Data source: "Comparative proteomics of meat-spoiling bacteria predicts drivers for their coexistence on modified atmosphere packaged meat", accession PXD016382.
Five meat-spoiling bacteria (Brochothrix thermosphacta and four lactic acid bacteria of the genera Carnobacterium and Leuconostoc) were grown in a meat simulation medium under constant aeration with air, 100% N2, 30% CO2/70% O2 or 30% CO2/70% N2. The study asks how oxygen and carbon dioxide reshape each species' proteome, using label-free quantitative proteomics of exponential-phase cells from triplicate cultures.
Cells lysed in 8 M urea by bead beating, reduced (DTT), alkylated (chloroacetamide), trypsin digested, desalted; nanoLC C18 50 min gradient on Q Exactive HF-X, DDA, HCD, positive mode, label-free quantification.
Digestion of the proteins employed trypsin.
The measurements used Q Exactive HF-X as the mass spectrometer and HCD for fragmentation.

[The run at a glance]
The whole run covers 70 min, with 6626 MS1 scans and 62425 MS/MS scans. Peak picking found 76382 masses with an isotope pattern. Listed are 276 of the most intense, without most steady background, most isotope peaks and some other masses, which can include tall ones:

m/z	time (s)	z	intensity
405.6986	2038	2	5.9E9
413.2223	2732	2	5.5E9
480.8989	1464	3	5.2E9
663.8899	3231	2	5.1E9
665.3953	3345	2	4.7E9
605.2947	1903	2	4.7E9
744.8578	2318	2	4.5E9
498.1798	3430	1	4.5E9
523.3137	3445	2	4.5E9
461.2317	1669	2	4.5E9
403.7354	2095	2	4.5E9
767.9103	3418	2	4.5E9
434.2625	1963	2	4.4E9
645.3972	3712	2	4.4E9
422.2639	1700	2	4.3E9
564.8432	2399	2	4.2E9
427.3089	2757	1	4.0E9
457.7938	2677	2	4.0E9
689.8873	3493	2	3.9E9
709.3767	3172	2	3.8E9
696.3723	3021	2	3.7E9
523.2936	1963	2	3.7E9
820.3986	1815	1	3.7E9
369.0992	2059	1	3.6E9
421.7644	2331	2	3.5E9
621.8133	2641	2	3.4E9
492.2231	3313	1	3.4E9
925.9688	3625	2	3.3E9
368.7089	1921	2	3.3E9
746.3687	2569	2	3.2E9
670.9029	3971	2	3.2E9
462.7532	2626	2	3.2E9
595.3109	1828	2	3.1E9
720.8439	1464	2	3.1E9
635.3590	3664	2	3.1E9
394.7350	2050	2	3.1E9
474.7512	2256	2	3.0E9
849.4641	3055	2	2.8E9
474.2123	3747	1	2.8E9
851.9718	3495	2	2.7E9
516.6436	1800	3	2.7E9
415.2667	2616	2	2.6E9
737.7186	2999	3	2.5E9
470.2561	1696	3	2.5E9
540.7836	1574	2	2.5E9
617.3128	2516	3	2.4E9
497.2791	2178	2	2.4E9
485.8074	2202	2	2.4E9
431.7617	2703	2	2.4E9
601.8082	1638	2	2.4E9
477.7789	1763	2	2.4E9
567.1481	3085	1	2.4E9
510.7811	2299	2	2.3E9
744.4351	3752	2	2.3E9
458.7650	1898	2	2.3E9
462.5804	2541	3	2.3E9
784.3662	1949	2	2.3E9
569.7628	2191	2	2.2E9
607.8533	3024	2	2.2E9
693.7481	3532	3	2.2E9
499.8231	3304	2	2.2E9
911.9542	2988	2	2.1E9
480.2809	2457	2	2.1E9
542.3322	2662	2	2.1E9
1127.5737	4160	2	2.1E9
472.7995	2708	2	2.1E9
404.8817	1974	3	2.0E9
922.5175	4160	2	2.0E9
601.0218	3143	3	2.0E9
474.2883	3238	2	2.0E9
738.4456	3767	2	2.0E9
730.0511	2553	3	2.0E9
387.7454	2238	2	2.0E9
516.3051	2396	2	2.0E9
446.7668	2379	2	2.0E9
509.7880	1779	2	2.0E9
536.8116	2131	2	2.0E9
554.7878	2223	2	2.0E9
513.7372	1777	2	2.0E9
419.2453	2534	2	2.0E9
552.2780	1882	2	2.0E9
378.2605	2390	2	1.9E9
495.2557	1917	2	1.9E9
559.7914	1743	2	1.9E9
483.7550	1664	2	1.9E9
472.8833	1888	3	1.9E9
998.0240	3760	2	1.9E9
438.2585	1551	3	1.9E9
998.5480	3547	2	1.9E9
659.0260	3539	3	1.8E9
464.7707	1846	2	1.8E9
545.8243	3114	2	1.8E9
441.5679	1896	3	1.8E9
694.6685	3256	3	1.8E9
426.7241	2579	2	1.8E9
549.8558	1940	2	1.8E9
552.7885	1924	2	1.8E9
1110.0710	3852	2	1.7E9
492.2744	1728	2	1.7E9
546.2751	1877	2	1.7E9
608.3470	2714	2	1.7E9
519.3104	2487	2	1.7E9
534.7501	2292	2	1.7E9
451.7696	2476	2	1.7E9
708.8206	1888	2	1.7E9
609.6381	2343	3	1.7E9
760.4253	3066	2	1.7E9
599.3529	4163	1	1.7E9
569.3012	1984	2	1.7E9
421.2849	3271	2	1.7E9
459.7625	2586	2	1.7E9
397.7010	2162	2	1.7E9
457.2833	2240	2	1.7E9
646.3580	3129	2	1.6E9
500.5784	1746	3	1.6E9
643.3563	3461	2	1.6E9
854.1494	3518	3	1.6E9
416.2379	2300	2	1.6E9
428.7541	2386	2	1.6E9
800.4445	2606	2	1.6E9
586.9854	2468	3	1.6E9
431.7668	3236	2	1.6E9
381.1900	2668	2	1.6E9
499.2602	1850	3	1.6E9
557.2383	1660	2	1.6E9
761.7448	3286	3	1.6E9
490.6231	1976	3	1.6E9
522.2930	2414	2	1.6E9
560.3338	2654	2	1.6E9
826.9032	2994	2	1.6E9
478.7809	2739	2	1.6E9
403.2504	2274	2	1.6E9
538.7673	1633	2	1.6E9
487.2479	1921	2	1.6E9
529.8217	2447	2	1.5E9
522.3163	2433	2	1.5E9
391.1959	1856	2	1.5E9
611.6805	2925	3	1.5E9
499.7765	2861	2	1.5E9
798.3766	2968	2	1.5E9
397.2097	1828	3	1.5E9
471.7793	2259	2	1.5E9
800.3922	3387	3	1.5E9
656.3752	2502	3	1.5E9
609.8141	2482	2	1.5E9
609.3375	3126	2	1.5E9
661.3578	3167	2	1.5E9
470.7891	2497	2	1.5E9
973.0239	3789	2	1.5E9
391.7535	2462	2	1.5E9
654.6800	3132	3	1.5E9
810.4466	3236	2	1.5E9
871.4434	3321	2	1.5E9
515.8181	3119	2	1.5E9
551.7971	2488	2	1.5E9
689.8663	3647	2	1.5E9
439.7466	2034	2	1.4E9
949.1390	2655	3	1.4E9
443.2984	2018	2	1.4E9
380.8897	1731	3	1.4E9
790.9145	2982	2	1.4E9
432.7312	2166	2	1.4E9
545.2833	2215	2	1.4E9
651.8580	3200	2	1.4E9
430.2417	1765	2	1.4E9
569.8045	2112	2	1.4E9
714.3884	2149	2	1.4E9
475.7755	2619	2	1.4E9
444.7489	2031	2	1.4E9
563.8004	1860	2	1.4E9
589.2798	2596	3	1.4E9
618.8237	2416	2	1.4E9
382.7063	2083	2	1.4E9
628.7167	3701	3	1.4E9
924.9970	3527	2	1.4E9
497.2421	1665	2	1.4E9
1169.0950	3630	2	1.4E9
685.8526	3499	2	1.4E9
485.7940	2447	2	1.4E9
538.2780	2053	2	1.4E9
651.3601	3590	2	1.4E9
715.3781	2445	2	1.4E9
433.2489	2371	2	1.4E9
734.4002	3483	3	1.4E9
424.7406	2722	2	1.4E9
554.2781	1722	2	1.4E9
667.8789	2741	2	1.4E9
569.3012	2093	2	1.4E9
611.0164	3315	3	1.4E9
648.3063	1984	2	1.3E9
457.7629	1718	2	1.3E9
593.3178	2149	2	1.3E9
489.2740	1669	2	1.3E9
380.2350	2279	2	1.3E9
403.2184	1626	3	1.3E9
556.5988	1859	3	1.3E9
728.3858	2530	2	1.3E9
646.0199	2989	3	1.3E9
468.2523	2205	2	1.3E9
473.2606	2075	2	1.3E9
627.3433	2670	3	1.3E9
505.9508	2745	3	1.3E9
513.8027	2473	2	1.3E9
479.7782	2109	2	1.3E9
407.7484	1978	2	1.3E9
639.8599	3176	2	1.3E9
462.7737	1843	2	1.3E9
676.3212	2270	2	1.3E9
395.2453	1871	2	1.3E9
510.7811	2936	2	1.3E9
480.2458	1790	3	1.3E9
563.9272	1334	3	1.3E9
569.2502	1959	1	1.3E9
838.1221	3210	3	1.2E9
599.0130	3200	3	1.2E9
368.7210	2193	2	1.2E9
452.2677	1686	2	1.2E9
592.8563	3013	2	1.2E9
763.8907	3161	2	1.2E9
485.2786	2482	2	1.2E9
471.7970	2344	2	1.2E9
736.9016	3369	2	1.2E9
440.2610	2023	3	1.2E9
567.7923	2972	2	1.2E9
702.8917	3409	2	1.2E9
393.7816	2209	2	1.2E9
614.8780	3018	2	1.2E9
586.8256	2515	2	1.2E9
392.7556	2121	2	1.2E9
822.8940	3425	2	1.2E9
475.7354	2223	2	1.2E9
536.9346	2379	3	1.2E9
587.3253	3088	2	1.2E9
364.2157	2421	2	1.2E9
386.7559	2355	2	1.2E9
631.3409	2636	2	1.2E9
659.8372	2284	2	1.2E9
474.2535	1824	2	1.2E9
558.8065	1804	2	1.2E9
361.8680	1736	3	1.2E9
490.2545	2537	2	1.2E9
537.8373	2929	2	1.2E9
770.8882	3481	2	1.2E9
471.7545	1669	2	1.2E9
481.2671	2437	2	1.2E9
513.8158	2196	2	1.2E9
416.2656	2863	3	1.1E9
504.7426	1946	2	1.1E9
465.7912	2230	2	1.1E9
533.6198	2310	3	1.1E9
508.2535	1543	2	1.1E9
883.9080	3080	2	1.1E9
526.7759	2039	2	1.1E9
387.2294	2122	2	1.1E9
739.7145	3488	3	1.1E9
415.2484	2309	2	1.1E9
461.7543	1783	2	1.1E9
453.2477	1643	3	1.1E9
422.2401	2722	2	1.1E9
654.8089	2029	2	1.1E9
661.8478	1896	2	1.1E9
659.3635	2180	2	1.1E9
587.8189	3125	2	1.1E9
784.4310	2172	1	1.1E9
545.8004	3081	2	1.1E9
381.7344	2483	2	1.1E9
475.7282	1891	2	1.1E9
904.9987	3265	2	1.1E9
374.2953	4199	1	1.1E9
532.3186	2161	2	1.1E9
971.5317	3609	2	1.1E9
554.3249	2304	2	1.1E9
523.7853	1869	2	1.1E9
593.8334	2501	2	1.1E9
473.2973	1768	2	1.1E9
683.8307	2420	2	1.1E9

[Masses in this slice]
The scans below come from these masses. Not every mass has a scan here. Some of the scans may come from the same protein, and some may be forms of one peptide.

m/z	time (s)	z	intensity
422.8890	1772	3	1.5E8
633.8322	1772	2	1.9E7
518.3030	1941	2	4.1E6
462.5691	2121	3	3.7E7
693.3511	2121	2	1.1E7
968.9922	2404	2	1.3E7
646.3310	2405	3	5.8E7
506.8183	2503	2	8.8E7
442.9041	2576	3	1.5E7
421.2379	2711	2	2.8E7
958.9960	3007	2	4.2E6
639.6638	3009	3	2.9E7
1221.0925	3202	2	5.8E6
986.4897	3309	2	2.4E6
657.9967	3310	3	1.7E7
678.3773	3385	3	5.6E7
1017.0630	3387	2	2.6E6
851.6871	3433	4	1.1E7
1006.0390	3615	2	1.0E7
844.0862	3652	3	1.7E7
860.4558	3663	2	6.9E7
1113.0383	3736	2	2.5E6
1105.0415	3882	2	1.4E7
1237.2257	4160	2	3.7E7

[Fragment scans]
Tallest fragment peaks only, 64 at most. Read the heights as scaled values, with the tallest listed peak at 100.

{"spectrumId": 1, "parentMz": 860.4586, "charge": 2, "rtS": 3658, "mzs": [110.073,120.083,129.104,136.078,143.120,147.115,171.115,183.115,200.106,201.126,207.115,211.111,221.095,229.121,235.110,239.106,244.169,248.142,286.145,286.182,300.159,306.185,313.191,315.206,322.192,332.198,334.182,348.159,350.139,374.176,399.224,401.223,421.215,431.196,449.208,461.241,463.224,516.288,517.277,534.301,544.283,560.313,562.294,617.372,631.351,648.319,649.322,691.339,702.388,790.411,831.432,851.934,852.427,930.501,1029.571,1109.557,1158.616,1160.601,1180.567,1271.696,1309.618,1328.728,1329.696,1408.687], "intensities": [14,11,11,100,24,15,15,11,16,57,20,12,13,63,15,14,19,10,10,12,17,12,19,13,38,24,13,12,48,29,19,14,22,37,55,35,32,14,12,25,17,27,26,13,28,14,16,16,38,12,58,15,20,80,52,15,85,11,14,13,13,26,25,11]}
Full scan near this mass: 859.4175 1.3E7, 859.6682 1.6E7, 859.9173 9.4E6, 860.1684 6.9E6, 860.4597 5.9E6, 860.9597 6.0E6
Fragment ions: 147.115 y1 +K, 332.198 y3 +NA, 461.241 y4 +E, 560.313 y5 +V, 631.351 y6 +A, 702.388 y7 +A, 831.432 y8 +E, 930.501 y9 +V, 1029.571 y10 +V, 1158.616 y11 +E, 1271.696 y12 +I, 1328.728 y13 +G, 229.121 b2 +EV, 449.208 b4 +YG, 562.294 b5 +I, 691.339 b6 +E, 790.411 b7 +V, 1160.601 b11, 129.104 y1-H2O, 211.111 b2-H2O, 374.176 b3-H2O, 431.196 b4-H2O, 544.283 b5-H2O, 201.126 a2, 421.215 a4, 534.301 a5, 143.120 internal-GI-CO, 171.115 internal-GI, 221.095 internal-YG, 300.159 internal-GIE, 334.182 internal-YGI, 463.224 internal-YGIE, 136.078 Y immonium
Best hit: EVYGIEVVEAAVENAK (firm)
Protein: 23S rRNA (Uracil(1939)-C(5))-methyltransferase RlmD (rlmD, A0AAW9JQC8)
Probable second peptide in the scan: QAIVESLMNHFFER (2+, m/z 860.94): 200.106 b2, 313.191 b3, 1180.567 y9, 1309.618 y10, 1408.687 y11

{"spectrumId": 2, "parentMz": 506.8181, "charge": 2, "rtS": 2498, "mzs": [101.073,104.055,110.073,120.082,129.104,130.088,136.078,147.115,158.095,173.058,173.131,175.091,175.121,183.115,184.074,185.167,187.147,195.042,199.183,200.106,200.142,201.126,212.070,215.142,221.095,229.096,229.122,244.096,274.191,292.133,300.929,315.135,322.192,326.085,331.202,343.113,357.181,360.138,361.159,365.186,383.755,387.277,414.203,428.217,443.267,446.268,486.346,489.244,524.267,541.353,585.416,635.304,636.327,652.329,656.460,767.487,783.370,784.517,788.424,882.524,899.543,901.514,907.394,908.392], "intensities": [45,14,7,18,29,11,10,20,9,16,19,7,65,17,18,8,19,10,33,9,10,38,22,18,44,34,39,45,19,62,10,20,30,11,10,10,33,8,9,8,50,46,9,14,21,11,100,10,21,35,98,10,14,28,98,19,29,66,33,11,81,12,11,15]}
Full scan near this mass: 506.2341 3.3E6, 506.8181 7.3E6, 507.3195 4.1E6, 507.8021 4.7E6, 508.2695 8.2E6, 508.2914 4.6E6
Fragment ions: 175.121 y1 +R, 274.191 y2 +V, 387.277 y3 +I, 486.346 y4 +V, 585.416 y5 +V, 656.460 y6 +A, 784.517 y7 +Q, 899.543 y8 +D, 229.122 b2 +ID, 357.181 b3 +Q, 428.217 b4 +A, 158.095 y1-NH3, 767.487 y7-NH3, 882.524 y8-NH3, 201.126 a2, 315.135 internal-DQA, 414.203 internal-DQAV, 101.073 Q immonium
Best hit: IDQAVVIVR (firm)
Protein: 23S rRNA (Uracil(1939)-C(5))-methyltransferase RlmD (rlmD, A0AAW9JQC8)

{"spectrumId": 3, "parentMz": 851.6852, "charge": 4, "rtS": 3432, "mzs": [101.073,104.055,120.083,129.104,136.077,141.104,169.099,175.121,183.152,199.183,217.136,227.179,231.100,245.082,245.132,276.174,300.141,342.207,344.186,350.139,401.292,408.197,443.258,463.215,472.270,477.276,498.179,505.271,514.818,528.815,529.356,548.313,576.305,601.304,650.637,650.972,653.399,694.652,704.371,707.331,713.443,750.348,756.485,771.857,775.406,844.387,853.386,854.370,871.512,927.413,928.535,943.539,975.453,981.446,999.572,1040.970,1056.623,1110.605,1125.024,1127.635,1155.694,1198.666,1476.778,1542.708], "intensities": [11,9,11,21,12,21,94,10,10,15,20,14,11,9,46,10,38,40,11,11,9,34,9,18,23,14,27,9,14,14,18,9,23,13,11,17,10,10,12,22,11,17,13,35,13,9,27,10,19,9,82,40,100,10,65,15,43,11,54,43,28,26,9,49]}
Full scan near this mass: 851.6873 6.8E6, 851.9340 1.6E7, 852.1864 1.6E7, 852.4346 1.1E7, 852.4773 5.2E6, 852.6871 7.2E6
Fragment ions: 601.304 y4, 844.387 y6 +QD, 981.446 y7 +H, 1542.708 y12, 771.857 y12^2+, 853.386 y13^2+ +Y, 975.453 y15^2+ +PF, 650.637 y15^3+, 1040.970 y16^2+ +M, 1125.024 y18^2+ +PA, 750.348 y18^3+, 276.174 b2 +FK, 713.443 b6, 943.539 b8 +TE, 472.270 b8^2+, 1056.623 b9 +I, 528.815 b9^2+, 1155.694 b10 +V, 129.104 y1-H2O, 653.399 b12-H2O^2+, 300.141 internal-PAM, 344.186 internal-TEI, 408.197 internal-PFY, 443.258 internal-IVTE, 707.331 internal-PAMPFY, 101.073 Q immonium, 104.055 M immonium, 120.083 F immonium, 136.077 Y immonium, 650.972 y15^3+ 13C
Best hit: FKQPIVTEIVPAMPFYPAETYHQDYYQK (good)
Protein: Peptide methionine sulfoxide reductase MsrA (msrA, A0AAW9KD16)
Probable second peptide in the scan: LLDYAQAGDNIGALLR (2+, m/z 851.97): 175.121 y1, 227.179 b2, 342.207 b3, 401.292 y3, 505.271 b4, 529.356 y5, 704.371 b6, 756.485 y7, 775.406 b7, 871.512 y8, 928.535 y9, 999.572 y10, 1127.635 y11, 1198.666 y12

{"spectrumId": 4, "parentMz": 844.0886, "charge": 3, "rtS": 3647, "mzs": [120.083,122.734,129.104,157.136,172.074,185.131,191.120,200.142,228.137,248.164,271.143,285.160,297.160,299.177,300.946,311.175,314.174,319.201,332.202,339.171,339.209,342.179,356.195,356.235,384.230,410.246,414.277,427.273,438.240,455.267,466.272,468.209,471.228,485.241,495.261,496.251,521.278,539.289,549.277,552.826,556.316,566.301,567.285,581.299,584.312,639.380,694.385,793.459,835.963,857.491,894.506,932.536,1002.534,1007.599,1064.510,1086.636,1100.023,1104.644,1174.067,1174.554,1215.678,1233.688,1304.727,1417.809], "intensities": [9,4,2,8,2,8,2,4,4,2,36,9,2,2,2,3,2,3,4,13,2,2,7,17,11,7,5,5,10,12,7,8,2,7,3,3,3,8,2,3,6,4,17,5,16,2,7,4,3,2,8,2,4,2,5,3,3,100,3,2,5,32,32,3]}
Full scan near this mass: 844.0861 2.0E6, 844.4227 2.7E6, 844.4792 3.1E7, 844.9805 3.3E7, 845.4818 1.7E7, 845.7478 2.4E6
Fragment ions: 414.277 y4, 1002.534 y9, 1064.510 y18^2+, 1100.023 y19^2+ +A, 185.131 b2 +AI, 332.202 b3 +F, 129.104 y1-H2O, 157.136 a2, 120.083 F immonium
Best hit: AIFAGGC(+57.02)FWC(+57.02)MVKPFDTQPGIK (tentative)
Protein: Peptide methionine sulfoxide reductase MsrA (msrA, A0AAW9KD16), if the peptide is right
Probable second peptide in the scan: VGNLAEPITVLDFATK (2+, m/z 844.48): 248.164 y2, 271.143 b3, 319.201 y3, 384.230 b4, 455.267 b5, 466.272 y4, 581.299 y5, 584.312 b6, 694.385 y6, 793.459 y7, 894.506 y8, 1104.644 y10, 1233.688 y11, 1304.727 y12, 1417.809 y13

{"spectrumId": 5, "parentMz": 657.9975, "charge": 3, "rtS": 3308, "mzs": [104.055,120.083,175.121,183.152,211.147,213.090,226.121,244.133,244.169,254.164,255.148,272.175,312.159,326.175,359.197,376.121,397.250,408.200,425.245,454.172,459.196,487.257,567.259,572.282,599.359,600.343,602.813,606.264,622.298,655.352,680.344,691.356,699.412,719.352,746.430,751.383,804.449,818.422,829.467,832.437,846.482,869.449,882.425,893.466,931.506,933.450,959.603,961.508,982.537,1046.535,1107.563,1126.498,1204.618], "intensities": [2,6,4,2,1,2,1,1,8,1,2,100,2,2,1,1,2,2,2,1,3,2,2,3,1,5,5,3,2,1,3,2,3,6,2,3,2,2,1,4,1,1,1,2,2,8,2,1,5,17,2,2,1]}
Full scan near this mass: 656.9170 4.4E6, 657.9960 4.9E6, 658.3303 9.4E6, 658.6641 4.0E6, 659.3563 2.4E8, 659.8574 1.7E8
Fragment ions: 244.169 y2 +PK, 359.197 y3 +D, 487.257 y4 +Q, 244.133 y4^2+, 600.343 y5 +I, 699.412 y6 +V, 846.482 y7 +F, 961.508 y8 +D, 454.172 b4, 567.259 b5 +L, 680.344 b6 +I, 751.383 b7 +A, 882.425 b8 +M, 1126.498 b10 +ED, 104.055 M immonium, 120.083 F immonium
Best hit: NSHDLIAMEDFVIQDPK (firm)
Protein: 23S rRNA (Uracil(1939)-C(5))-methyltransferase RlmD (rlmD, A0AAW9JQC8)

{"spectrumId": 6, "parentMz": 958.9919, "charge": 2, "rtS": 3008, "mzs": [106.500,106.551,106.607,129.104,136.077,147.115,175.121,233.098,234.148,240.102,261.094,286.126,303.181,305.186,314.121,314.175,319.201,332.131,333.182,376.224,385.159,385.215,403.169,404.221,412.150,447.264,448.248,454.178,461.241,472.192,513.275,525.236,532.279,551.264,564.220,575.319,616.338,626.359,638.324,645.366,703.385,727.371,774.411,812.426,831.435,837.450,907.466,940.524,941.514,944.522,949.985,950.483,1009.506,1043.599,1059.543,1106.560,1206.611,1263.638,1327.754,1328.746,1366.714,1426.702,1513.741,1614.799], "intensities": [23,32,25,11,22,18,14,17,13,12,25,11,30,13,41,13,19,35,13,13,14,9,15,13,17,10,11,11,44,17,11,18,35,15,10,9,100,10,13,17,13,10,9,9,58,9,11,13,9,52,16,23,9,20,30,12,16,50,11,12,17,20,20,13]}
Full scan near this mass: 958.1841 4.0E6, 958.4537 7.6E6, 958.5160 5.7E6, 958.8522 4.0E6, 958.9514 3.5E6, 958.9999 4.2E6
Fragment ions: 175.121 y1 +R, 303.181 y2 +Q, 1366.714 y11, 551.264 b5, 1614.799 b14, 949.985 parent-H2O^2+, 950.483 parent-NH3^2+, 136.077 Y immonium
Best hit: GSSYRPAIFYLTEEQR (tentative)
Protein: Peptide methionine sulfoxide reductase MsrA (msrA, A0AAW9KD16), if the peptide is right
Probable second peptide in the scan: EMAASYGFDISQPAETAK (2+, m/z 958.45): 147.115 y1, 261.094 b2, 319.201 y3, 332.131 b3, 403.169 b4, 448.248 y4, 616.338 y6, 831.435 y8, 944.522 y9, 1059.543 y10, 1206.611 y11, 1263.638 y12, 1426.702 y13, 1513.741 y14

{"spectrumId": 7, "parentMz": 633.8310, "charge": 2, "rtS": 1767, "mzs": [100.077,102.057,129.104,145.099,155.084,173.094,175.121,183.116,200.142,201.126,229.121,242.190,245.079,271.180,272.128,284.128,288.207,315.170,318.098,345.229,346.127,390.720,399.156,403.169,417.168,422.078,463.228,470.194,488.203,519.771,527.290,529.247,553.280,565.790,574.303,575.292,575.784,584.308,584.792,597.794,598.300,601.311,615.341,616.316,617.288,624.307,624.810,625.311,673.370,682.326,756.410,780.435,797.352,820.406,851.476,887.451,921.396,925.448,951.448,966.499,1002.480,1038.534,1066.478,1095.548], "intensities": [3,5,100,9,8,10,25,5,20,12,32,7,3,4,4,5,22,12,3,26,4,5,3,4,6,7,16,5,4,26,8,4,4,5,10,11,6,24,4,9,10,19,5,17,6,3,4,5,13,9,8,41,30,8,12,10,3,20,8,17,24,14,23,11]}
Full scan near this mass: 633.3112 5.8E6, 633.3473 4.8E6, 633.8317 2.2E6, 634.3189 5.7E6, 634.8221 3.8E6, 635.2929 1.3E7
Fragment ions: 175.121 y1 +R, 553.280 y4 +NYT, 682.326 y5 +E, 797.352 y6 +D, 925.448 y7 +K, 463.228 y7^2+, 1038.534 y8 +I, 519.771 y8^2+, 229.121 b2 +VE, 575.292 y9-H2O^2+, 575.784 y9-NH3^2+, 201.126 a2, 625.311 parent-NH3^2+, 102.057 E immonium
Best hit: VEIKDENYTR (firm)
Protein: 23S rRNA (Uracil(1939)-C(5))-methyltransferase RlmD (rlmD, A0AAW9JQC8)

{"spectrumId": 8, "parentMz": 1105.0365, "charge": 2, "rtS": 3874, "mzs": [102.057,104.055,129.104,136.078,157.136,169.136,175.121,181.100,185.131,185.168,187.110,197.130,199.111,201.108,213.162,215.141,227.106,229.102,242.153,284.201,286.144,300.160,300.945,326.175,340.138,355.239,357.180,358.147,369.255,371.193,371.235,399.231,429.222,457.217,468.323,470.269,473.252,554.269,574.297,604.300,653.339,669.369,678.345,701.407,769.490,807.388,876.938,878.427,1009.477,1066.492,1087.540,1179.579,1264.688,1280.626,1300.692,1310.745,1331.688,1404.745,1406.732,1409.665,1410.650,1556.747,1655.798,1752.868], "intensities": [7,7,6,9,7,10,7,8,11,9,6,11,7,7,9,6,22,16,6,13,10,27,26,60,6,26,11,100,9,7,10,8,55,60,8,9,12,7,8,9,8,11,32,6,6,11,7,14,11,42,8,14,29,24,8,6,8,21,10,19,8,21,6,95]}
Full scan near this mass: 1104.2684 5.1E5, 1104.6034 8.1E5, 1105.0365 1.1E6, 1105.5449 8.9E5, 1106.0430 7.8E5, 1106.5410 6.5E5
Fragment ions: 175.121 y1 +R, 678.345 y5, 807.388 y6 +E, 878.427 y7 +A, 1009.477 y8 +M, 1066.492 y9 +G, 1179.579 y10 +I, 1280.626 y11 +T, 1409.665 y12 +E, 1556.747 y13 +F, 1655.798 y14 +V, 1752.868 y15 +P, 876.938 y15^2+, 229.102 b2 +MP, 358.147 b3 +E, 457.217 b4 +V, 554.269 b5 +P, 653.339 b6 +V, 340.138 b3-H2O, 201.108 a2, 429.222 a4, 169.136 internal-VP-CO, 197.130 internal-VP, 199.111 internal-PE-CO, 215.141 internal-TI, 227.106 internal-PE, 326.175 internal-PEV, 574.297 internal-PVFET, 669.369 internal-PEVPVF, 102.057 E immonium, 104.055 M immonium, 136.078 Y immonium
Best hit: MPEVPVFETIGMAEPWGYR (good)
Protein: 23S rRNA (Uracil(1939)-C(5))-methyltransferase RlmD (rlmD, A0AAW9JQC8)

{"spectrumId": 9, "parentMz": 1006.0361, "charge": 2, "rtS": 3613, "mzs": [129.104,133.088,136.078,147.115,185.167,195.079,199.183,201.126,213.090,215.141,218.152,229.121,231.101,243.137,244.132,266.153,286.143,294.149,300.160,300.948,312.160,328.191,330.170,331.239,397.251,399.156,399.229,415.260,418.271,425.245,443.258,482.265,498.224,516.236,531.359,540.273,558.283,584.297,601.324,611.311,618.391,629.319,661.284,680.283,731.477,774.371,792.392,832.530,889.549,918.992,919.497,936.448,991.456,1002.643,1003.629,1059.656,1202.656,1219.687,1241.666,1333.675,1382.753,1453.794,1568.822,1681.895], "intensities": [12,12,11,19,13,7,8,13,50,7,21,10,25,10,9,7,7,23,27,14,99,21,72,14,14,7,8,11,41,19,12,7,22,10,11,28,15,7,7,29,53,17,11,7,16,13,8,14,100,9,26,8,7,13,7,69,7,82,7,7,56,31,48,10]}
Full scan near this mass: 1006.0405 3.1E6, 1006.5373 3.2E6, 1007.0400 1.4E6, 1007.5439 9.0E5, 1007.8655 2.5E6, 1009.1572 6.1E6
Fragment ions: 147.115 y1 +K, 218.152 y2 +A, 331.239 y3 +L, 418.271 y4 +S, 531.359 y5 +L, 618.391 y6 +S, 731.477 y7 +I, 832.530 y8 +T, 889.549 y9 +G, 1002.643 y10 +I, 1059.656 y11 +G, 1219.687 y12 +C(+57.02), 1382.753 y13 +Y, 1453.794 y14 +A, 1568.822 y15 +D, 1681.895 y16 +I, 231.101 b2 +ET, 330.170 b3 +V, 443.258 b4 +I, 558.283 b5 +D, 629.319 b6 +A, 792.392 b7 +Y, 129.104 y1-H2O, 201.126 y2-NH3, 1202.656 y12-NH3, 213.090 b2-H2O, 312.160 b3-H2O, 425.245 b4-H2O, 540.273 b5-H2O, 611.311 b6-H2O, 774.371 b7-H2O, 415.260 a4, 601.324 a6, 215.141 internal-TI, 229.121 internal-ID, 300.160 internal-IDA, 328.191 internal-VID, 399.229 internal-VIDA, 136.078 Y immonium
Best hit: ETVIDAYC(+57.02)GIGTISLSLAK (firm)
Protein: 23S rRNA (Uracil(1939)-C(5))-methyltransferase RlmD (rlmD, A0AAW9JQC8)

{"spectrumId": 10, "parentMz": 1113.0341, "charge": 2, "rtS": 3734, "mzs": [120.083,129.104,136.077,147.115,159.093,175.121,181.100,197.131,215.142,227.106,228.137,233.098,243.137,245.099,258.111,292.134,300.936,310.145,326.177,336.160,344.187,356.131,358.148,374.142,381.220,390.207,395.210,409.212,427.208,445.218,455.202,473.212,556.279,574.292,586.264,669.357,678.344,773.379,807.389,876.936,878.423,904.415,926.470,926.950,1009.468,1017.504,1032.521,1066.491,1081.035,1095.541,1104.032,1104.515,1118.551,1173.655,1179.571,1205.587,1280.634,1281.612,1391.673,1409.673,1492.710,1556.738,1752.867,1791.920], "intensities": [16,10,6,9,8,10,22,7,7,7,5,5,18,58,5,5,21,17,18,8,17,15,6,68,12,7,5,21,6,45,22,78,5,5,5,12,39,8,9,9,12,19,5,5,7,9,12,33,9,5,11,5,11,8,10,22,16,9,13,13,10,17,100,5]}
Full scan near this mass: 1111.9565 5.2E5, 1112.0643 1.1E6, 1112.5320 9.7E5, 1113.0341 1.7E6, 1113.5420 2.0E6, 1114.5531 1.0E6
Against scan 8, the neutral mass is about 16.00 Da heavier. Recurring here: scan 8's y8, y9, y10, y11, y12, y13, y15 and y15^2+. Shifted by that mass: scan 8's b2 to 245.099, b3 to 374.142, b4 to 473.212.
Fragment ions: 175.121 y1 +R, 395.210 y3 +GY, 678.344 y5 +PW, 807.389 y6 +E, 878.423 y7 +A, 1009.468 y8 +M, 1066.491 y9 +G, 1179.571 y10 +I, 1280.634 y11 +T, 1409.673 y12 +E, 1556.738 y13 +F, 1752.867 y15 +PV, 876.936 y15^2+, 926.470 y16^2+ +V, 245.099 b2 +M(+15.99)P, 374.142 b3 +E, 473.212 b4 +V, 181.100 b2-CH4SO, 310.145 b3-CH4SO, 356.131 b3-H2O, 409.212 b4-CH4SO, 455.202 b4-H2O, 445.218 a4, 1081.035 parent-CH4SO^2+, 1104.032 parent-H2O^2+, 1104.515 parent-NH3^2+, 197.131 internal-VP, 215.142 internal-TI, 227.106 internal-PE, 326.177 internal-PEV, 344.187 internal-ETI, 574.292 internal-PVFET, 120.083 F immonium, 136.077 Y immonium, 159.093 W immonium
Best hit: M(+15.99)PEVPVFETIGMAEPWGYR (good)
Protein: 23S rRNA (Uracil(1939)-C(5))-methyltransferase RlmD (rlmD, A0AAW9JQC8)

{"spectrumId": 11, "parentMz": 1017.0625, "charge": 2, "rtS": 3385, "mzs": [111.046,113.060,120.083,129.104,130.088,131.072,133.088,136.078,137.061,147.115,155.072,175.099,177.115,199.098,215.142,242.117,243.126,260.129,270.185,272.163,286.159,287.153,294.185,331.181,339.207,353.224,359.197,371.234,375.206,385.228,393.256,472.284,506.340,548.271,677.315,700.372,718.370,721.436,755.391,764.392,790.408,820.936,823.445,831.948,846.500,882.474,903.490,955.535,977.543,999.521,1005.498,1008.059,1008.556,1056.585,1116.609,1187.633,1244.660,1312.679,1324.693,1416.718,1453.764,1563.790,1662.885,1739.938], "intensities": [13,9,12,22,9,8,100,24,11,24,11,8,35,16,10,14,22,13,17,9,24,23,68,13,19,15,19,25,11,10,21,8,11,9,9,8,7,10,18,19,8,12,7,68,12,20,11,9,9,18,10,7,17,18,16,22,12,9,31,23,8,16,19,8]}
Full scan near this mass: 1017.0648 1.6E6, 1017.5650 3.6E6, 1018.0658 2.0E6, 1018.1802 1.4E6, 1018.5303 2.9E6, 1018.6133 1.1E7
Fragment ions: 147.115 y1 +K, 294.185 y2 +F, 393.256 y3 +V, 506.340 y4 +L, 721.436 y6 +SQ, 955.535 y8 +YA, 1056.585 y9 +T, 1187.633 y10 +M, 1324.693 y11 +H, 1662.885 y14 +PLQ, 831.948 y14^2+, 882.474 y15^2+ +T, 270.185 b3 +VGI, 371.234 b4 +T, 846.500 b8, 977.543 b9 +M, 1312.679 b12 +TYA, 700.372 b13^2+ +S, 764.392 b14^2+ +Q, 820.936 b15^2+ +L, 1739.938 b16 +V, 130.088 y1-NH3, 718.370 y12-NH3^2+, 823.445 y14-NH3^2+, 353.224 b4-H2O, 755.391 b14-H2O^2+, 129.104 a2, 1008.059 parent-H2O^2+, 1008.556 parent-NH3^2+, 215.142 internal-IT, 272.163 internal-GIT, 339.207 internal-PLQ, 120.083 F immonium, 136.078 Y immonium
Best hit: VGITPLQHMTYASQLVFK (firm)
Protein: 23S rRNA (Uracil(1939)-C(5))-methyltransferase RlmD (rlmD, A0AAW9JQC8)

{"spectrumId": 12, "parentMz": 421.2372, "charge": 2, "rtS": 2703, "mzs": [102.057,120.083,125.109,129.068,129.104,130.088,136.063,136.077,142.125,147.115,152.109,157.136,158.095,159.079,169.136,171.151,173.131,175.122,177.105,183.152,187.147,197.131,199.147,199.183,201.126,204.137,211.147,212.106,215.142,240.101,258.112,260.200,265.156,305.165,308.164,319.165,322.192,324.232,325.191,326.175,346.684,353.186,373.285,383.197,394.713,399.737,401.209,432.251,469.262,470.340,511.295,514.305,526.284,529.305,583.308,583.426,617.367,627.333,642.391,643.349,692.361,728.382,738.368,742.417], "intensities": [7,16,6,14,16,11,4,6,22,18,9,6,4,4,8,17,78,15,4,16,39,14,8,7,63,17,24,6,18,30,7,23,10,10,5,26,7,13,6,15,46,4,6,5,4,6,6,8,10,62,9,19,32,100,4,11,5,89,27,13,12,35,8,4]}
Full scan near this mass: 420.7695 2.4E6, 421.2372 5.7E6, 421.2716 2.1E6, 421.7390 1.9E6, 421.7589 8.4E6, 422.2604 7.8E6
Fragment ions: 175.122 y1 +R, 322.192 y2 +F, 469.262 y3 +F, 526.284 y4 +G, 627.333 y5 +T, 728.382 y6 +T, 215.142 b2 +LT, 158.095 y1-NH3, 305.165 y2-NH3, 197.131 b2-H2O, 187.147 a2, 120.083 F immonium
Best hit: LTTGFFR (firm)
Protein: 23S rRNA (Uracil(1939)-C(5))-methyltransferase RlmD (rlmD, A0AAW9JQC8)

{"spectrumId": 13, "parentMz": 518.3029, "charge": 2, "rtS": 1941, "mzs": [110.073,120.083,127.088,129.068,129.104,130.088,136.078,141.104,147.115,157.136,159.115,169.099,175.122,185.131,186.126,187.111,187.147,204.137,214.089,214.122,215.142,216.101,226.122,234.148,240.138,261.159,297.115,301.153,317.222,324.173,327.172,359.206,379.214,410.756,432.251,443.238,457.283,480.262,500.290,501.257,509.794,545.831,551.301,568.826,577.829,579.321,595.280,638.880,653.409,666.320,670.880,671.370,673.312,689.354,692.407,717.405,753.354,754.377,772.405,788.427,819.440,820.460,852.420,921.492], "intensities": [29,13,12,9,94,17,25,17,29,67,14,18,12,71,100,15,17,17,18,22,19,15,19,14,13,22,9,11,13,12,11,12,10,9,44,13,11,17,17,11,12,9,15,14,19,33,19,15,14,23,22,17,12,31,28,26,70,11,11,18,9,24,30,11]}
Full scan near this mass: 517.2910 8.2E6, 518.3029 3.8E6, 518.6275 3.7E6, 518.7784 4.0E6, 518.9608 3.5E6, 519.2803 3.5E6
Fragment ions: 147.115 y1 +K, 234.148 y2 +S, 432.251 y4 +PT, 579.321 y5 +F, 692.407 y6 +L, 410.756 y7^2+ +K, 216.101 b2 +TN, 457.283 b4 +KL, 129.104 y1-H2O, 130.088 y1-NH3, 327.172 b3-NH3, 509.794 parent-NH3^2+, 120.083 F immonium
Best hit: TNKLFPTSK (firm)
Protein: 23S rRNA (Uracil(1939)-C(5))-methyltransferase RlmD (rlmD, A0AAW9JQC8)
Probable second peptide in the scan: ALVSAAEM(+15.99)TK (2+, m/z 518.78): 185.131 b2, 595.280 y5, 666.320 y6, 753.354 y7, 852.420 y8

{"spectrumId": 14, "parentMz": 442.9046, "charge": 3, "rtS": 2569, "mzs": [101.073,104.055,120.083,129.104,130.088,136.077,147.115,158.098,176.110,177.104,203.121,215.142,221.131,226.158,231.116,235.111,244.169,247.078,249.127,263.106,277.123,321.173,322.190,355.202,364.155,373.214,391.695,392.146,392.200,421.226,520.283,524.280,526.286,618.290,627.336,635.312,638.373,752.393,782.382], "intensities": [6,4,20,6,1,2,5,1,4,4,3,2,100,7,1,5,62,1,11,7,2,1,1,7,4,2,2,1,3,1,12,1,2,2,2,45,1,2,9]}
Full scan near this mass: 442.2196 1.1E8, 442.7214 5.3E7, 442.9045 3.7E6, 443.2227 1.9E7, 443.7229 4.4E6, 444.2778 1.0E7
Against scan 12, this peptide measures about 485.23 Da heavier. The peaks in common include scan 12's y2, y4 and y5.
Fragment ions: 322.190 y2 +FR, 526.286 y4 +GF, 627.336 y5 +T, 421.226 y7^2+ +LT, 392.200 b7-H2O^2+, 101.073 a1, 120.083 F immonium
Best hit: QNDKLTTGFFR (good)
Protein: 23S rRNA (Uracil(1939)-C(5))-methyltransferase RlmD (rlmD, A0AAW9JQC8)

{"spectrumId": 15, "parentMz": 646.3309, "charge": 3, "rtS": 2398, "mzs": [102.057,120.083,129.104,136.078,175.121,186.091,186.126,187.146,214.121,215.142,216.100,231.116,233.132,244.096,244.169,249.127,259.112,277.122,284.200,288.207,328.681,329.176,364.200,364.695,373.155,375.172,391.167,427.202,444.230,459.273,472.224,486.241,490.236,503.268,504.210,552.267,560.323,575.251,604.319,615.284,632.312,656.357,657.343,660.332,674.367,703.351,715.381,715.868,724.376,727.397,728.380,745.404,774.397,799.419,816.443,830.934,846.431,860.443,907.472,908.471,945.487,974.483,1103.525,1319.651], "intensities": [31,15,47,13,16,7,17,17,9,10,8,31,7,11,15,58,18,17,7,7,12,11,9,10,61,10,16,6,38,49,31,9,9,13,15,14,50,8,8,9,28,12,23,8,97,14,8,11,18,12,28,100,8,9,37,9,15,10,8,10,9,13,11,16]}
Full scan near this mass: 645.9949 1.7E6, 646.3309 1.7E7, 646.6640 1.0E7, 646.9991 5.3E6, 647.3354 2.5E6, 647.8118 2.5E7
Fragment ions: 175.121 y1 +R, 288.207 y2 +L, 459.273 y4 +GN, 560.323 y5 +T, 674.367 y6 +N, 745.404 y7 +A, 816.443 y8 +A, 945.487 y9 +E, 1319.651 y12 +PYN, 660.332 y12^2+, 724.376 y13^2+ +K, 830.934 y15^2+ +NV, 277.122 b2 +EF, 391.167 b3 +N, 490.236 b4 +V, 715.381 b6 +KP, 632.312 b11^2+, 656.357 y6-H2O, 657.343 y6-NH3, 328.681 y6-H2O^2+, 329.176 y6-NH3^2+, 727.397 y7-H2O, 728.380 y7-NH3, 364.200 y7-H2O^2+, 364.695 y7-NH3^2+, 799.419 y8-NH3, 715.868 y13-NH3^2+, 259.112 b2-H2O, 373.155 b3-H2O, 472.224 b4-H2O, 860.443 b7-H2O, 974.483 b8-H2O, 1103.525 b9-H2O, 552.267 b9-H2O^2+, 102.057 a1, 249.127 a2, 186.091 internal-AN, 186.126 internal-NV-CO, 214.121 internal-NV, 216.100 internal-NT, 244.096 internal-NE, 375.172 internal-PYN, 503.268 internal-KPYN, 575.251 internal-PYNEA, 120.083 F immonium, 136.078 Y immonium
Best hit: EFNVKPYNEAANTGNLR (firm)
Protein: 23S rRNA (Uracil(1939)-C(5))-methyltransferase RlmD (rlmD, A0AAW9JQC8)

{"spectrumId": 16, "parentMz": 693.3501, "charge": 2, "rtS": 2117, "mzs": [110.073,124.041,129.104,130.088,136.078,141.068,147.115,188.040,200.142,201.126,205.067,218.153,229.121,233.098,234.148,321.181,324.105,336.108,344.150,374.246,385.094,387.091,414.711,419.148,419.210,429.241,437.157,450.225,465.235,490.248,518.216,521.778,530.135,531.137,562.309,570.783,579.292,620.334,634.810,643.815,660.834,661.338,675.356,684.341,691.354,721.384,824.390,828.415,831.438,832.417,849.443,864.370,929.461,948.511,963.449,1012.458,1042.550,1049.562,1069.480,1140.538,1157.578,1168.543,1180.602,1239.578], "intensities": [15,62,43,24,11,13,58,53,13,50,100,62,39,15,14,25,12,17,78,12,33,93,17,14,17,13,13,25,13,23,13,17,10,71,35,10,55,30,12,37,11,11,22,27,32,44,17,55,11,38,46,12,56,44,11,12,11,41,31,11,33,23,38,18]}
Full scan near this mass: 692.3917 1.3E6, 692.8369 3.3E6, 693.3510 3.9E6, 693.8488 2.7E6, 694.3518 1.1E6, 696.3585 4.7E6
Fragment ions: 147.115 y1 +K, 218.153 y2 +A, 374.246 y4 +GV, 562.309 y6 +GM, 691.354 y7 +E, 828.415 y8 +H, 414.711 y8^2+, 929.461 y9 +T, 465.235 y9^2+, 1042.550 y10 +L, 521.778 y10^2+, 1157.578 y11 +D, 579.292 y11^2+, 643.815 y12^2+ +E, 229.121 b2 +VE, 344.150 b3 +D, 824.390 b7, 1012.458 b9 +GM, 1069.480 b10 +G, 1168.543 b11 +V, 1239.578 b12 +A, 129.104 y1-H2O, 130.088 y1-NH3, 200.142 y2-H2O, 570.783 y11-NH3^2+, 634.810 y12-H2O^2+, 201.126 a2, 684.341 parent-H2O^2+, 110.073 H immonium
Best hit: VEDLTHEGMGVAK (firm)
Protein: 23S rRNA (Uracil(1939)-C(5))-methyltransferase RlmD (rlmD, A0AAW9JQC8)

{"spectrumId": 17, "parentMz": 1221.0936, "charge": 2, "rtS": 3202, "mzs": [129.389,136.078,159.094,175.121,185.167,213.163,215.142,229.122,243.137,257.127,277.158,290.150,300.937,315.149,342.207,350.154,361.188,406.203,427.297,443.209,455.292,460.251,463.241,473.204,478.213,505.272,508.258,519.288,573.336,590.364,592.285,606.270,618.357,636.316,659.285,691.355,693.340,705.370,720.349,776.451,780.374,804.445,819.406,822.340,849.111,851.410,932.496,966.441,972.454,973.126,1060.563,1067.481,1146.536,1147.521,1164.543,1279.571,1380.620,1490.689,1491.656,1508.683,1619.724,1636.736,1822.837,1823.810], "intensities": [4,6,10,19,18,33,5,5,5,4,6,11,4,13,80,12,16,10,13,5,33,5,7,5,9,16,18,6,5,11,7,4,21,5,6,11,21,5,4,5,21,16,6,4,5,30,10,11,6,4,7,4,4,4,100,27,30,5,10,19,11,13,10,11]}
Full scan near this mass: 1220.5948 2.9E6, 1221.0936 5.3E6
Fragment ions: 175.121 y1 +R, 290.150 y2 +D, 361.188 y3 +A, 508.258 y4 +F, 636.316 y5 +Q, 693.340 y6 +G, 780.374 y7 +S, 851.410 y8 +A, 966.441 y9 +D, 1067.481 y10 +T, 1164.543 y11 +P, 1279.571 y12 +D, 1380.620 y13 +T, 1508.683 y14 +Q, 1636.736 y15 +Q, 1822.837 y16 +W, 213.163 b2 +LV, 342.207 b3 +E, 455.292 b4 +I, 618.357 b5 +Y, 804.445 b6 +W, 932.496 b7 +Q, 1060.563 b8 +Q, 1146.536 y11-H2O, 1147.521 y11-NH3, 1491.656 y14-NH3, 1619.724 y15-NH3, 185.167 a2, 427.297 a4, 590.364 a5, 215.142 internal-EI-CO, 229.122 internal-VE, 243.137 internal-EI, 257.127 internal-QQ, 277.158 internal-IY, 315.149 internal-WQ, 350.154 internal-YW, 406.203 internal-EIY, 443.209 internal-WQQ, 463.241 internal-IYW, 473.204 internal-QQTD, 478.213 internal-YWQ, 505.272 internal-VEIY, 592.285 internal-EIYW, 136.078 Y immonium, 159.094 W immonium
Best hit: LVEIYWQQTDPTDASGQFADR isolated at M+1 (firm)
Protein: Peptide methionine sulfoxide reductase MsrA (msrA, A0AAW9KD16)

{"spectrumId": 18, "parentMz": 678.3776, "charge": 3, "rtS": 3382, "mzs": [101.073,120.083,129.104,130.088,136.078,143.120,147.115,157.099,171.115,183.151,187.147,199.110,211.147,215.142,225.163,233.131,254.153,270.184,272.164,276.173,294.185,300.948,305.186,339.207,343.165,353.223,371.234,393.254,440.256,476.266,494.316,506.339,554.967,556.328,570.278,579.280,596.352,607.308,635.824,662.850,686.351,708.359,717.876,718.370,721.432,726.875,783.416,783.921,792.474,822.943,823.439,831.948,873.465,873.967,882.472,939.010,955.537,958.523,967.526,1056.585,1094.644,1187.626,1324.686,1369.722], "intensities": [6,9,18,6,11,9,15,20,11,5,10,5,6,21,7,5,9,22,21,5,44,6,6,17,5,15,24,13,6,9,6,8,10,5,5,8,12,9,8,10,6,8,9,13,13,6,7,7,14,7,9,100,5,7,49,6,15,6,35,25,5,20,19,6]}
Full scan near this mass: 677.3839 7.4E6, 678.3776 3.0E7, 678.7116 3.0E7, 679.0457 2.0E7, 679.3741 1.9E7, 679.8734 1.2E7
The same neutral mass as scan 11, at another charge and at about the same time. Shared peaks include scan 11's y4, y6, y8, y9, y10, y11, y14^2+ and y15^2+.
Fragment ions: 147.115 y1 +K, 294.185 y2 +F, 393.254 y3 +V, 506.339 y4 +L, 721.432 y6 +SQ, 792.474 y7 +A, 955.537 y8 +Y, 1056.585 y9 +T, 1187.626 y10 +M, 1324.686 y11 +H, 662.850 y11^2+, 726.875 y12^2+ +Q, 783.416 y13^2+ +L, 831.948 y14^2+ +P, 882.472 y15^2+ +T, 939.010 y16^2+ +I, 967.526 y17^2+ +G, 157.099 b2 +VG, 270.184 b3 +I, 371.234 b4 +T, 130.088 y1-NH3, 276.173 y2-H2O, 717.876 y12-H2O^2+, 718.370 y12-NH3^2+, 822.943 y14-H2O^2+, 823.439 y14-NH3^2+, 873.465 y15-H2O^2+, 958.523 y17-H2O^2+, 353.223 b4-H2O, 129.104 a2, 143.120 internal-GI-CO, 171.115 internal-GI, 183.151 internal-PL-CO, 187.147 internal-IT-CO, 199.110 internal-TP, 211.147 internal-PL, 215.142 internal-IT, 254.153 internal-GIT-H2O, 272.164 internal-GIT, 339.207 internal-PLQ, 440.256 internal-TPLQ, 476.266 internal-PLQH, 607.308 internal-PLQHM, 708.359 internal-PLQHMT, 101.073 Q immonium, 120.083 F immonium, 136.078 Y immonium, 783.921 y13^2+ 13C, 873.967 y15-H2O^2+ 13C
Best hit: VGITPLQHMTYASQLVFK (firm)
Protein: 23S rRNA (Uracil(1939)-C(5))-methyltransferase RlmD (rlmD, A0AAW9JQC8)

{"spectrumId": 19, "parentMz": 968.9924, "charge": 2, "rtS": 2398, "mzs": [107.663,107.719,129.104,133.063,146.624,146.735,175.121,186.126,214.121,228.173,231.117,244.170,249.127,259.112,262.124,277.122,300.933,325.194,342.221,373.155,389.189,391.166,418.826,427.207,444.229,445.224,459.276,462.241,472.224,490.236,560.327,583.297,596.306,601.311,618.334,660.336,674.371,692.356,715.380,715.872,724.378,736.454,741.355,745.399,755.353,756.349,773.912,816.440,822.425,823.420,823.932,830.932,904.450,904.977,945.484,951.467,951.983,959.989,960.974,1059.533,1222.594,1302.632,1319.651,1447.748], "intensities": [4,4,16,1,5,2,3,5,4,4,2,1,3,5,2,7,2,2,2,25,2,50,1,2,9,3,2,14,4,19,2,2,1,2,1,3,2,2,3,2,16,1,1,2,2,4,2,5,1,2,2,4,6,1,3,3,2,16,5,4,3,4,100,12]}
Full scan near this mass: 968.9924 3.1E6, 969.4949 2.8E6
The same neutral mass as scan 15, at another charge and at about the same time. Shared peaks include that scan's y6, y7, y8, y9, y12, y12^2+, y13^2+ and y15^2+.
Fragment ions: 175.121 y1 +R, 459.276 y4 +GNL, 560.327 y5 +T, 674.371 y6 +N, 745.399 y7 +A, 816.440 y8 +A, 945.484 y9 +E, 1059.533 y10 +N, 1222.594 y11 +Y, 1319.651 y12 +P, 660.336 y12^2+, 1447.748 y13 +K, 724.378 y13^2+, 773.912 y14^2+ +V, 830.932 y15^2+ +N, 277.122 b2 +EF, 391.166 b3 +N, 490.236 b4 +V, 618.334 b5 +K, 715.380 b6 +P, 1302.632 y12-NH3, 715.872 y13-NH3^2+, 822.425 y15-NH3^2+, 259.112 b2-H2O, 373.155 b3-H2O, 472.224 b4-H2O, 601.311 b5-NH3, 249.127 a2, 462.241 a4, 959.989 parent-H2O^2+, 186.126 internal-NV-CO, 214.121 internal-NV, 228.173 internal-VK, 262.124 internal-FN, 342.221 internal-NVK
Best hit: EFNVKPYNEAANTGNLR (firm)
Protein: 23S rRNA (Uracil(1939)-C(5))-methyltransferase RlmD (rlmD, A0AAW9JQC8)

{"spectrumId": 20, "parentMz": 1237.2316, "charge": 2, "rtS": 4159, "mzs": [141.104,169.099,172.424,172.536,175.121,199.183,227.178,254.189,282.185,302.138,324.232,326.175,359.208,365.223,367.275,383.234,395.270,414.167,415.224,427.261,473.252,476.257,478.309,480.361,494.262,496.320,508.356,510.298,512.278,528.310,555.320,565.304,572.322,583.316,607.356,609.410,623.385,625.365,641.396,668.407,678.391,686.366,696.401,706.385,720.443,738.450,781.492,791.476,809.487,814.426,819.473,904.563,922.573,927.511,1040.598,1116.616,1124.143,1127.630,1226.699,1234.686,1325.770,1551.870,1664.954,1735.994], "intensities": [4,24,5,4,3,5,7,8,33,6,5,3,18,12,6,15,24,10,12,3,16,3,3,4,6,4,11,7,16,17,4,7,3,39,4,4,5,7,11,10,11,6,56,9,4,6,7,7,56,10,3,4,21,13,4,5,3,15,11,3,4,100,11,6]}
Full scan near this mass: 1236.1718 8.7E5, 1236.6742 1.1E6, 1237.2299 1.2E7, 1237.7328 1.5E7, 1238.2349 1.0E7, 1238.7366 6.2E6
Fragment ions: 175.121 y1 +R, 359.208 y3 +PS, 473.252 y4 +N, 572.322 y5 +V, 686.366 y6 +N, 814.426 y7 +Q, 927.511 y8 +I, 1040.598 y9 +I, 1127.630 y10 +S, 1226.699 y11 +V, 1325.770 y12 +V, 1551.870 y14 +PE, 1664.954 y15 +L, 1735.994 y16 +A, 1124.143 y21^2+, 227.178 b2 +IL, 324.232 b3 +P, 395.270 b4 +A, 508.356 b5 +I, 609.410 b6 +T, 738.450 b7 +E, 809.487 b8 +A, 922.573 b9 +L, 720.443 b7-H2O, 791.476 b8-H2O, 904.563 b9-H2O, 199.183 a2, 367.275 a4, 480.361 a5, 781.492 a8, 141.104 internal-PA-CO, 169.099 internal-PA, 282.185 internal-LPA, 302.138 internal-TEA, 326.175 internal-PEV, 383.234 internal-PAIT, 415.224 internal-AITE, 512.278 internal-PAITE, 583.316 internal-PAITEA, 625.365 internal-PEVVSI
Best hit: ILPAITEALPEVVSIIQNVNPSR (good)
Protein: 23S rRNA (Uracil(1939)-C(5))-methyltransferase RlmD (rlmD, A0AAW9JQC8)

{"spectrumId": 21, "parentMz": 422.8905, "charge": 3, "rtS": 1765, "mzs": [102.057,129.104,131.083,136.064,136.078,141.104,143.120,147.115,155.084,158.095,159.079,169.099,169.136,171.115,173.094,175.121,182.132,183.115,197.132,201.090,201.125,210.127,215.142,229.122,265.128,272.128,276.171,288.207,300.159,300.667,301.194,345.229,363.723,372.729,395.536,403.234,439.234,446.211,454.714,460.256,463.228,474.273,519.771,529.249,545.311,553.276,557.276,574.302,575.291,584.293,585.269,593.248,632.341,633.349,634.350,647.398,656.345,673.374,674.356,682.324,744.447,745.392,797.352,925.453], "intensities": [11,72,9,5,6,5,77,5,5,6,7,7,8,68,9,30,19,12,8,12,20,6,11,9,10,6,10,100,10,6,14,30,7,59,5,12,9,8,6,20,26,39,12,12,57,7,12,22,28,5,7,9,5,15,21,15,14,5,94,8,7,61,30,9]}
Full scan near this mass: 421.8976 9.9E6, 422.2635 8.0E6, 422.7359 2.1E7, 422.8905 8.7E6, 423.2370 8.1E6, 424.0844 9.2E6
The same neutral mass as scan 7, at another charge and at about the same time. The peaks in common include scan 7's b2, y1, y4, y5, y6, y7, y7^2+ and y8^2+.
Fragment ions: 175.121 y1 +R, 276.171 y2 +T, 439.234 y3 +Y, 553.276 y4 +N, 682.324 y5 +E, 797.352 y6 +D, 925.453 y7 +K, 463.228 y7^2+, 519.771 y8^2+ +I, 584.293 y9^2+ +E, 229.122 b2 +VE, 158.095 y1-NH3, 454.714 y7-NH3^2+, 575.291 y9-H2O^2+, 201.125 a2, 102.057 E immonium, 136.078 Y immonium
Best hit: VEIKDENYTR (good)
Protein: 23S rRNA (Uracil(1939)-C(5))-methyltransferase RlmD (rlmD, A0AAW9JQC8)
Probable second peptide in the scan: VAEAADLR (2+, m/z 422.74): 171.115 b2, 288.207 y2, 300.159 b3, 403.234 y3, 474.273 y4, 545.311 y5, 674.356 y6, 745.392 y7

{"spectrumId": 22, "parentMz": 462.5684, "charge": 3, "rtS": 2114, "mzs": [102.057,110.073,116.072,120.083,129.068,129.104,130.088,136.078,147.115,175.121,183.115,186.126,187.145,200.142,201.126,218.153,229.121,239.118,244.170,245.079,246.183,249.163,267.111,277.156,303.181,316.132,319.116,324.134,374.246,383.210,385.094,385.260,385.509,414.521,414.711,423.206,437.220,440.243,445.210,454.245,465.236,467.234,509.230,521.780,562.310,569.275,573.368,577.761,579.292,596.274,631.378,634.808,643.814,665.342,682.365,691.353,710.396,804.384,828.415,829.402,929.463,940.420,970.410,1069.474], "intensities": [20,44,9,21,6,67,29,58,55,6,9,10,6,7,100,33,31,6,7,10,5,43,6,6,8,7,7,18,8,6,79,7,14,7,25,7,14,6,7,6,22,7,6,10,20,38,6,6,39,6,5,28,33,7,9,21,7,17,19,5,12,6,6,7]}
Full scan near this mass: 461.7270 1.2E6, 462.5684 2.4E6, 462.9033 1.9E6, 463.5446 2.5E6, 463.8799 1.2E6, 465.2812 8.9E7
The same neutral mass as scan 16, in a different charge state and at about the same time. The peaks in common include that scan's y7, y8, y8^2+, y9, y9^2+, y10^2+, y11^2+ and y12^2+.
Fragment ions: 147.115 y1 +K, 218.153 y2 +A, 374.246 y4 +GV, 562.310 y6 +GM, 691.353 y7 +E, 828.415 y8 +H, 414.711 y8^2+, 929.463 y9 +T, 465.236 y9^2+, 521.780 y10^2+ +L, 579.292 y11^2+ +D, 643.814 y12^2+ +E, 229.121 b2 +VE, 1069.474 b10, 129.104 y1-H2O, 130.088 y1-NH3, 200.142 y2-H2O, 634.808 y12-H2O^2+, 201.126 a2, 239.118 internal-TH, 245.079 internal-ED, 267.111 internal-HE, 324.134 internal-HEG, 467.234 internal-DLTH, 102.057 E immonium, 110.073 H immonium
Best hit: VEDLTHEGMGVAK (firm)
Protein: 23S rRNA (Uracil(1939)-C(5))-methyltransferase RlmD (rlmD, A0AAW9JQC8)

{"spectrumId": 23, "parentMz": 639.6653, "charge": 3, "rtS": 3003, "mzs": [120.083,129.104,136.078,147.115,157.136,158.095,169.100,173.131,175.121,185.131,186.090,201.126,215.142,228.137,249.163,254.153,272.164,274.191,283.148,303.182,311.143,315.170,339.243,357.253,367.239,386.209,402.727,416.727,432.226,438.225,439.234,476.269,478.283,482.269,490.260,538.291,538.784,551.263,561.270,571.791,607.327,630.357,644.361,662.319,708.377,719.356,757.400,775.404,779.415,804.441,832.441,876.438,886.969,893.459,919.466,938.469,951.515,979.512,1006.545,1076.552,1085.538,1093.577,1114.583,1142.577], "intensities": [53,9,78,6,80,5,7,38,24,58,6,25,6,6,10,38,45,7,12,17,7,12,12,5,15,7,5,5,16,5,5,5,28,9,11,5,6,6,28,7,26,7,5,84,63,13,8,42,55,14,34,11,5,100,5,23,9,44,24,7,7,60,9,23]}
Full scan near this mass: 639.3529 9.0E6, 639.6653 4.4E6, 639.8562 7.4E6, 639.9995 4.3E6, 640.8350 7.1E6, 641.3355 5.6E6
Fragment ions: 175.121 y1 +R, 303.182 y2 +Q, 432.226 y3 +E, 561.270 y4 +E, 662.319 y5 +T, 775.404 y6 +L, 938.469 y7 +Y, 1085.538 y8 +F, 886.969 y14^2+, 551.263 b5, 719.356 b7 +PA, 832.441 b8 +I, 416.727 b8^2+, 979.512 b9 +F, 490.260 b9^2+, 1142.577 b10 +Y, 571.791 b10^2+, 158.095 y1-NH3, 757.400 y6-H2O, 804.441 a8, 951.515 a9, 1114.583 a10, 120.083 F immonium, 136.078 Y immonium
Best hit: GSSYRPAIFYLTEEQR (firm)
Protein: Peptide methionine sulfoxide reductase MsrA (msrA, A0AAW9KD16)
Probable second peptide in the scan: ALSLNATEGFVR (2+, m/z 639.35): 185.131 b2, 272.164 b3, 274.191 y2, 478.283 y4, 607.327 y5, 708.377 y6, 779.415 y7, 893.459 y8, 1006.545 y9, 1093.577 y10

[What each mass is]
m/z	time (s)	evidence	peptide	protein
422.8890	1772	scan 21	VEIKDENYTR	rlmD
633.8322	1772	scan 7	VEIKDENYTR	rlmD
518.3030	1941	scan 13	TNKLFPTSK	rlmD
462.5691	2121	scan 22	VEDLTHEGMGVAK	rlmD
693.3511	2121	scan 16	VEDLTHEGMGVAK	rlmD
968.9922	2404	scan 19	EFNVKPYNEAANTGNLR	rlmD
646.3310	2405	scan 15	EFNVKPYNEAANTGNLR	rlmD
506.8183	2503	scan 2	IDQAVVIVR	rlmD
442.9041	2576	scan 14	QNDKLTTGFFR	rlmD
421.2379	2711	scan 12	LTTGFFR	rlmD
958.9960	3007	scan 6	GSSYRPAIFYLTEEQR (uncertain)	msrA, if the peptide is right
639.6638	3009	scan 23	GSSYRPAIFYLTEEQR	msrA
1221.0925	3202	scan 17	LVEIYWQQTDPTDASGQFADR isolated at M+1	msrA
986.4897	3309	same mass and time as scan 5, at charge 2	NSHDLIAMEDFVIQDPK	rlmD
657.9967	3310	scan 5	NSHDLIAMEDFVIQDPK	rlmD
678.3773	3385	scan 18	VGITPLQHMTYASQLVFK	rlmD
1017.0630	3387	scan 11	VGITPLQHMTYASQLVFK	rlmD
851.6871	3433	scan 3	FKQPIVTEIVPAMPFYPAETYHQDYYQK	msrA
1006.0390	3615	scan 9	ETVIDAYC(+57.02)GIGTISLSLAK	rlmD
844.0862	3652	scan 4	AIFAGGC(+57.02)FWC(+57.02)MVKPFDTQPGIK (uncertain)	msrA, if the peptide is right
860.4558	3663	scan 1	EVYGIEVVEAAVENAK	rlmD
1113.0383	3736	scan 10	M(+15.99)PEVPVFETIGMAEPWGYR	rlmD
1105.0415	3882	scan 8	MPEVPVFETIGMAEPWGYR	rlmD
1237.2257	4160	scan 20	ILPAITEALPEVVSIIQNVNPSR	rlmD

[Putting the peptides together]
- Scans 1, 2, 5, 7, 8, 9, 10, 11, 12, 13, 14, 15, 16, 18, 19, 20, 21 and 22: 13 peptides of 23S rRNA (Uracil(1939)-C(5))-methyltransferase RlmD (rlmD, A0AAW9JQC8). These scans cover residues 19-31, 75-102, 116-134, 144-154, 156-181, 186-202, 223-254, 313-331 and 335-350 of its 458 residues.
- Scans 3, 17 and 23: 3 peptides of Peptide methionine sulfoxide reductase MsrA (msrA, A0AAW9KD16). These scans cover residues 74-110 and 126-153 of its 177 residues. Scans 4 and 6 may belong here too.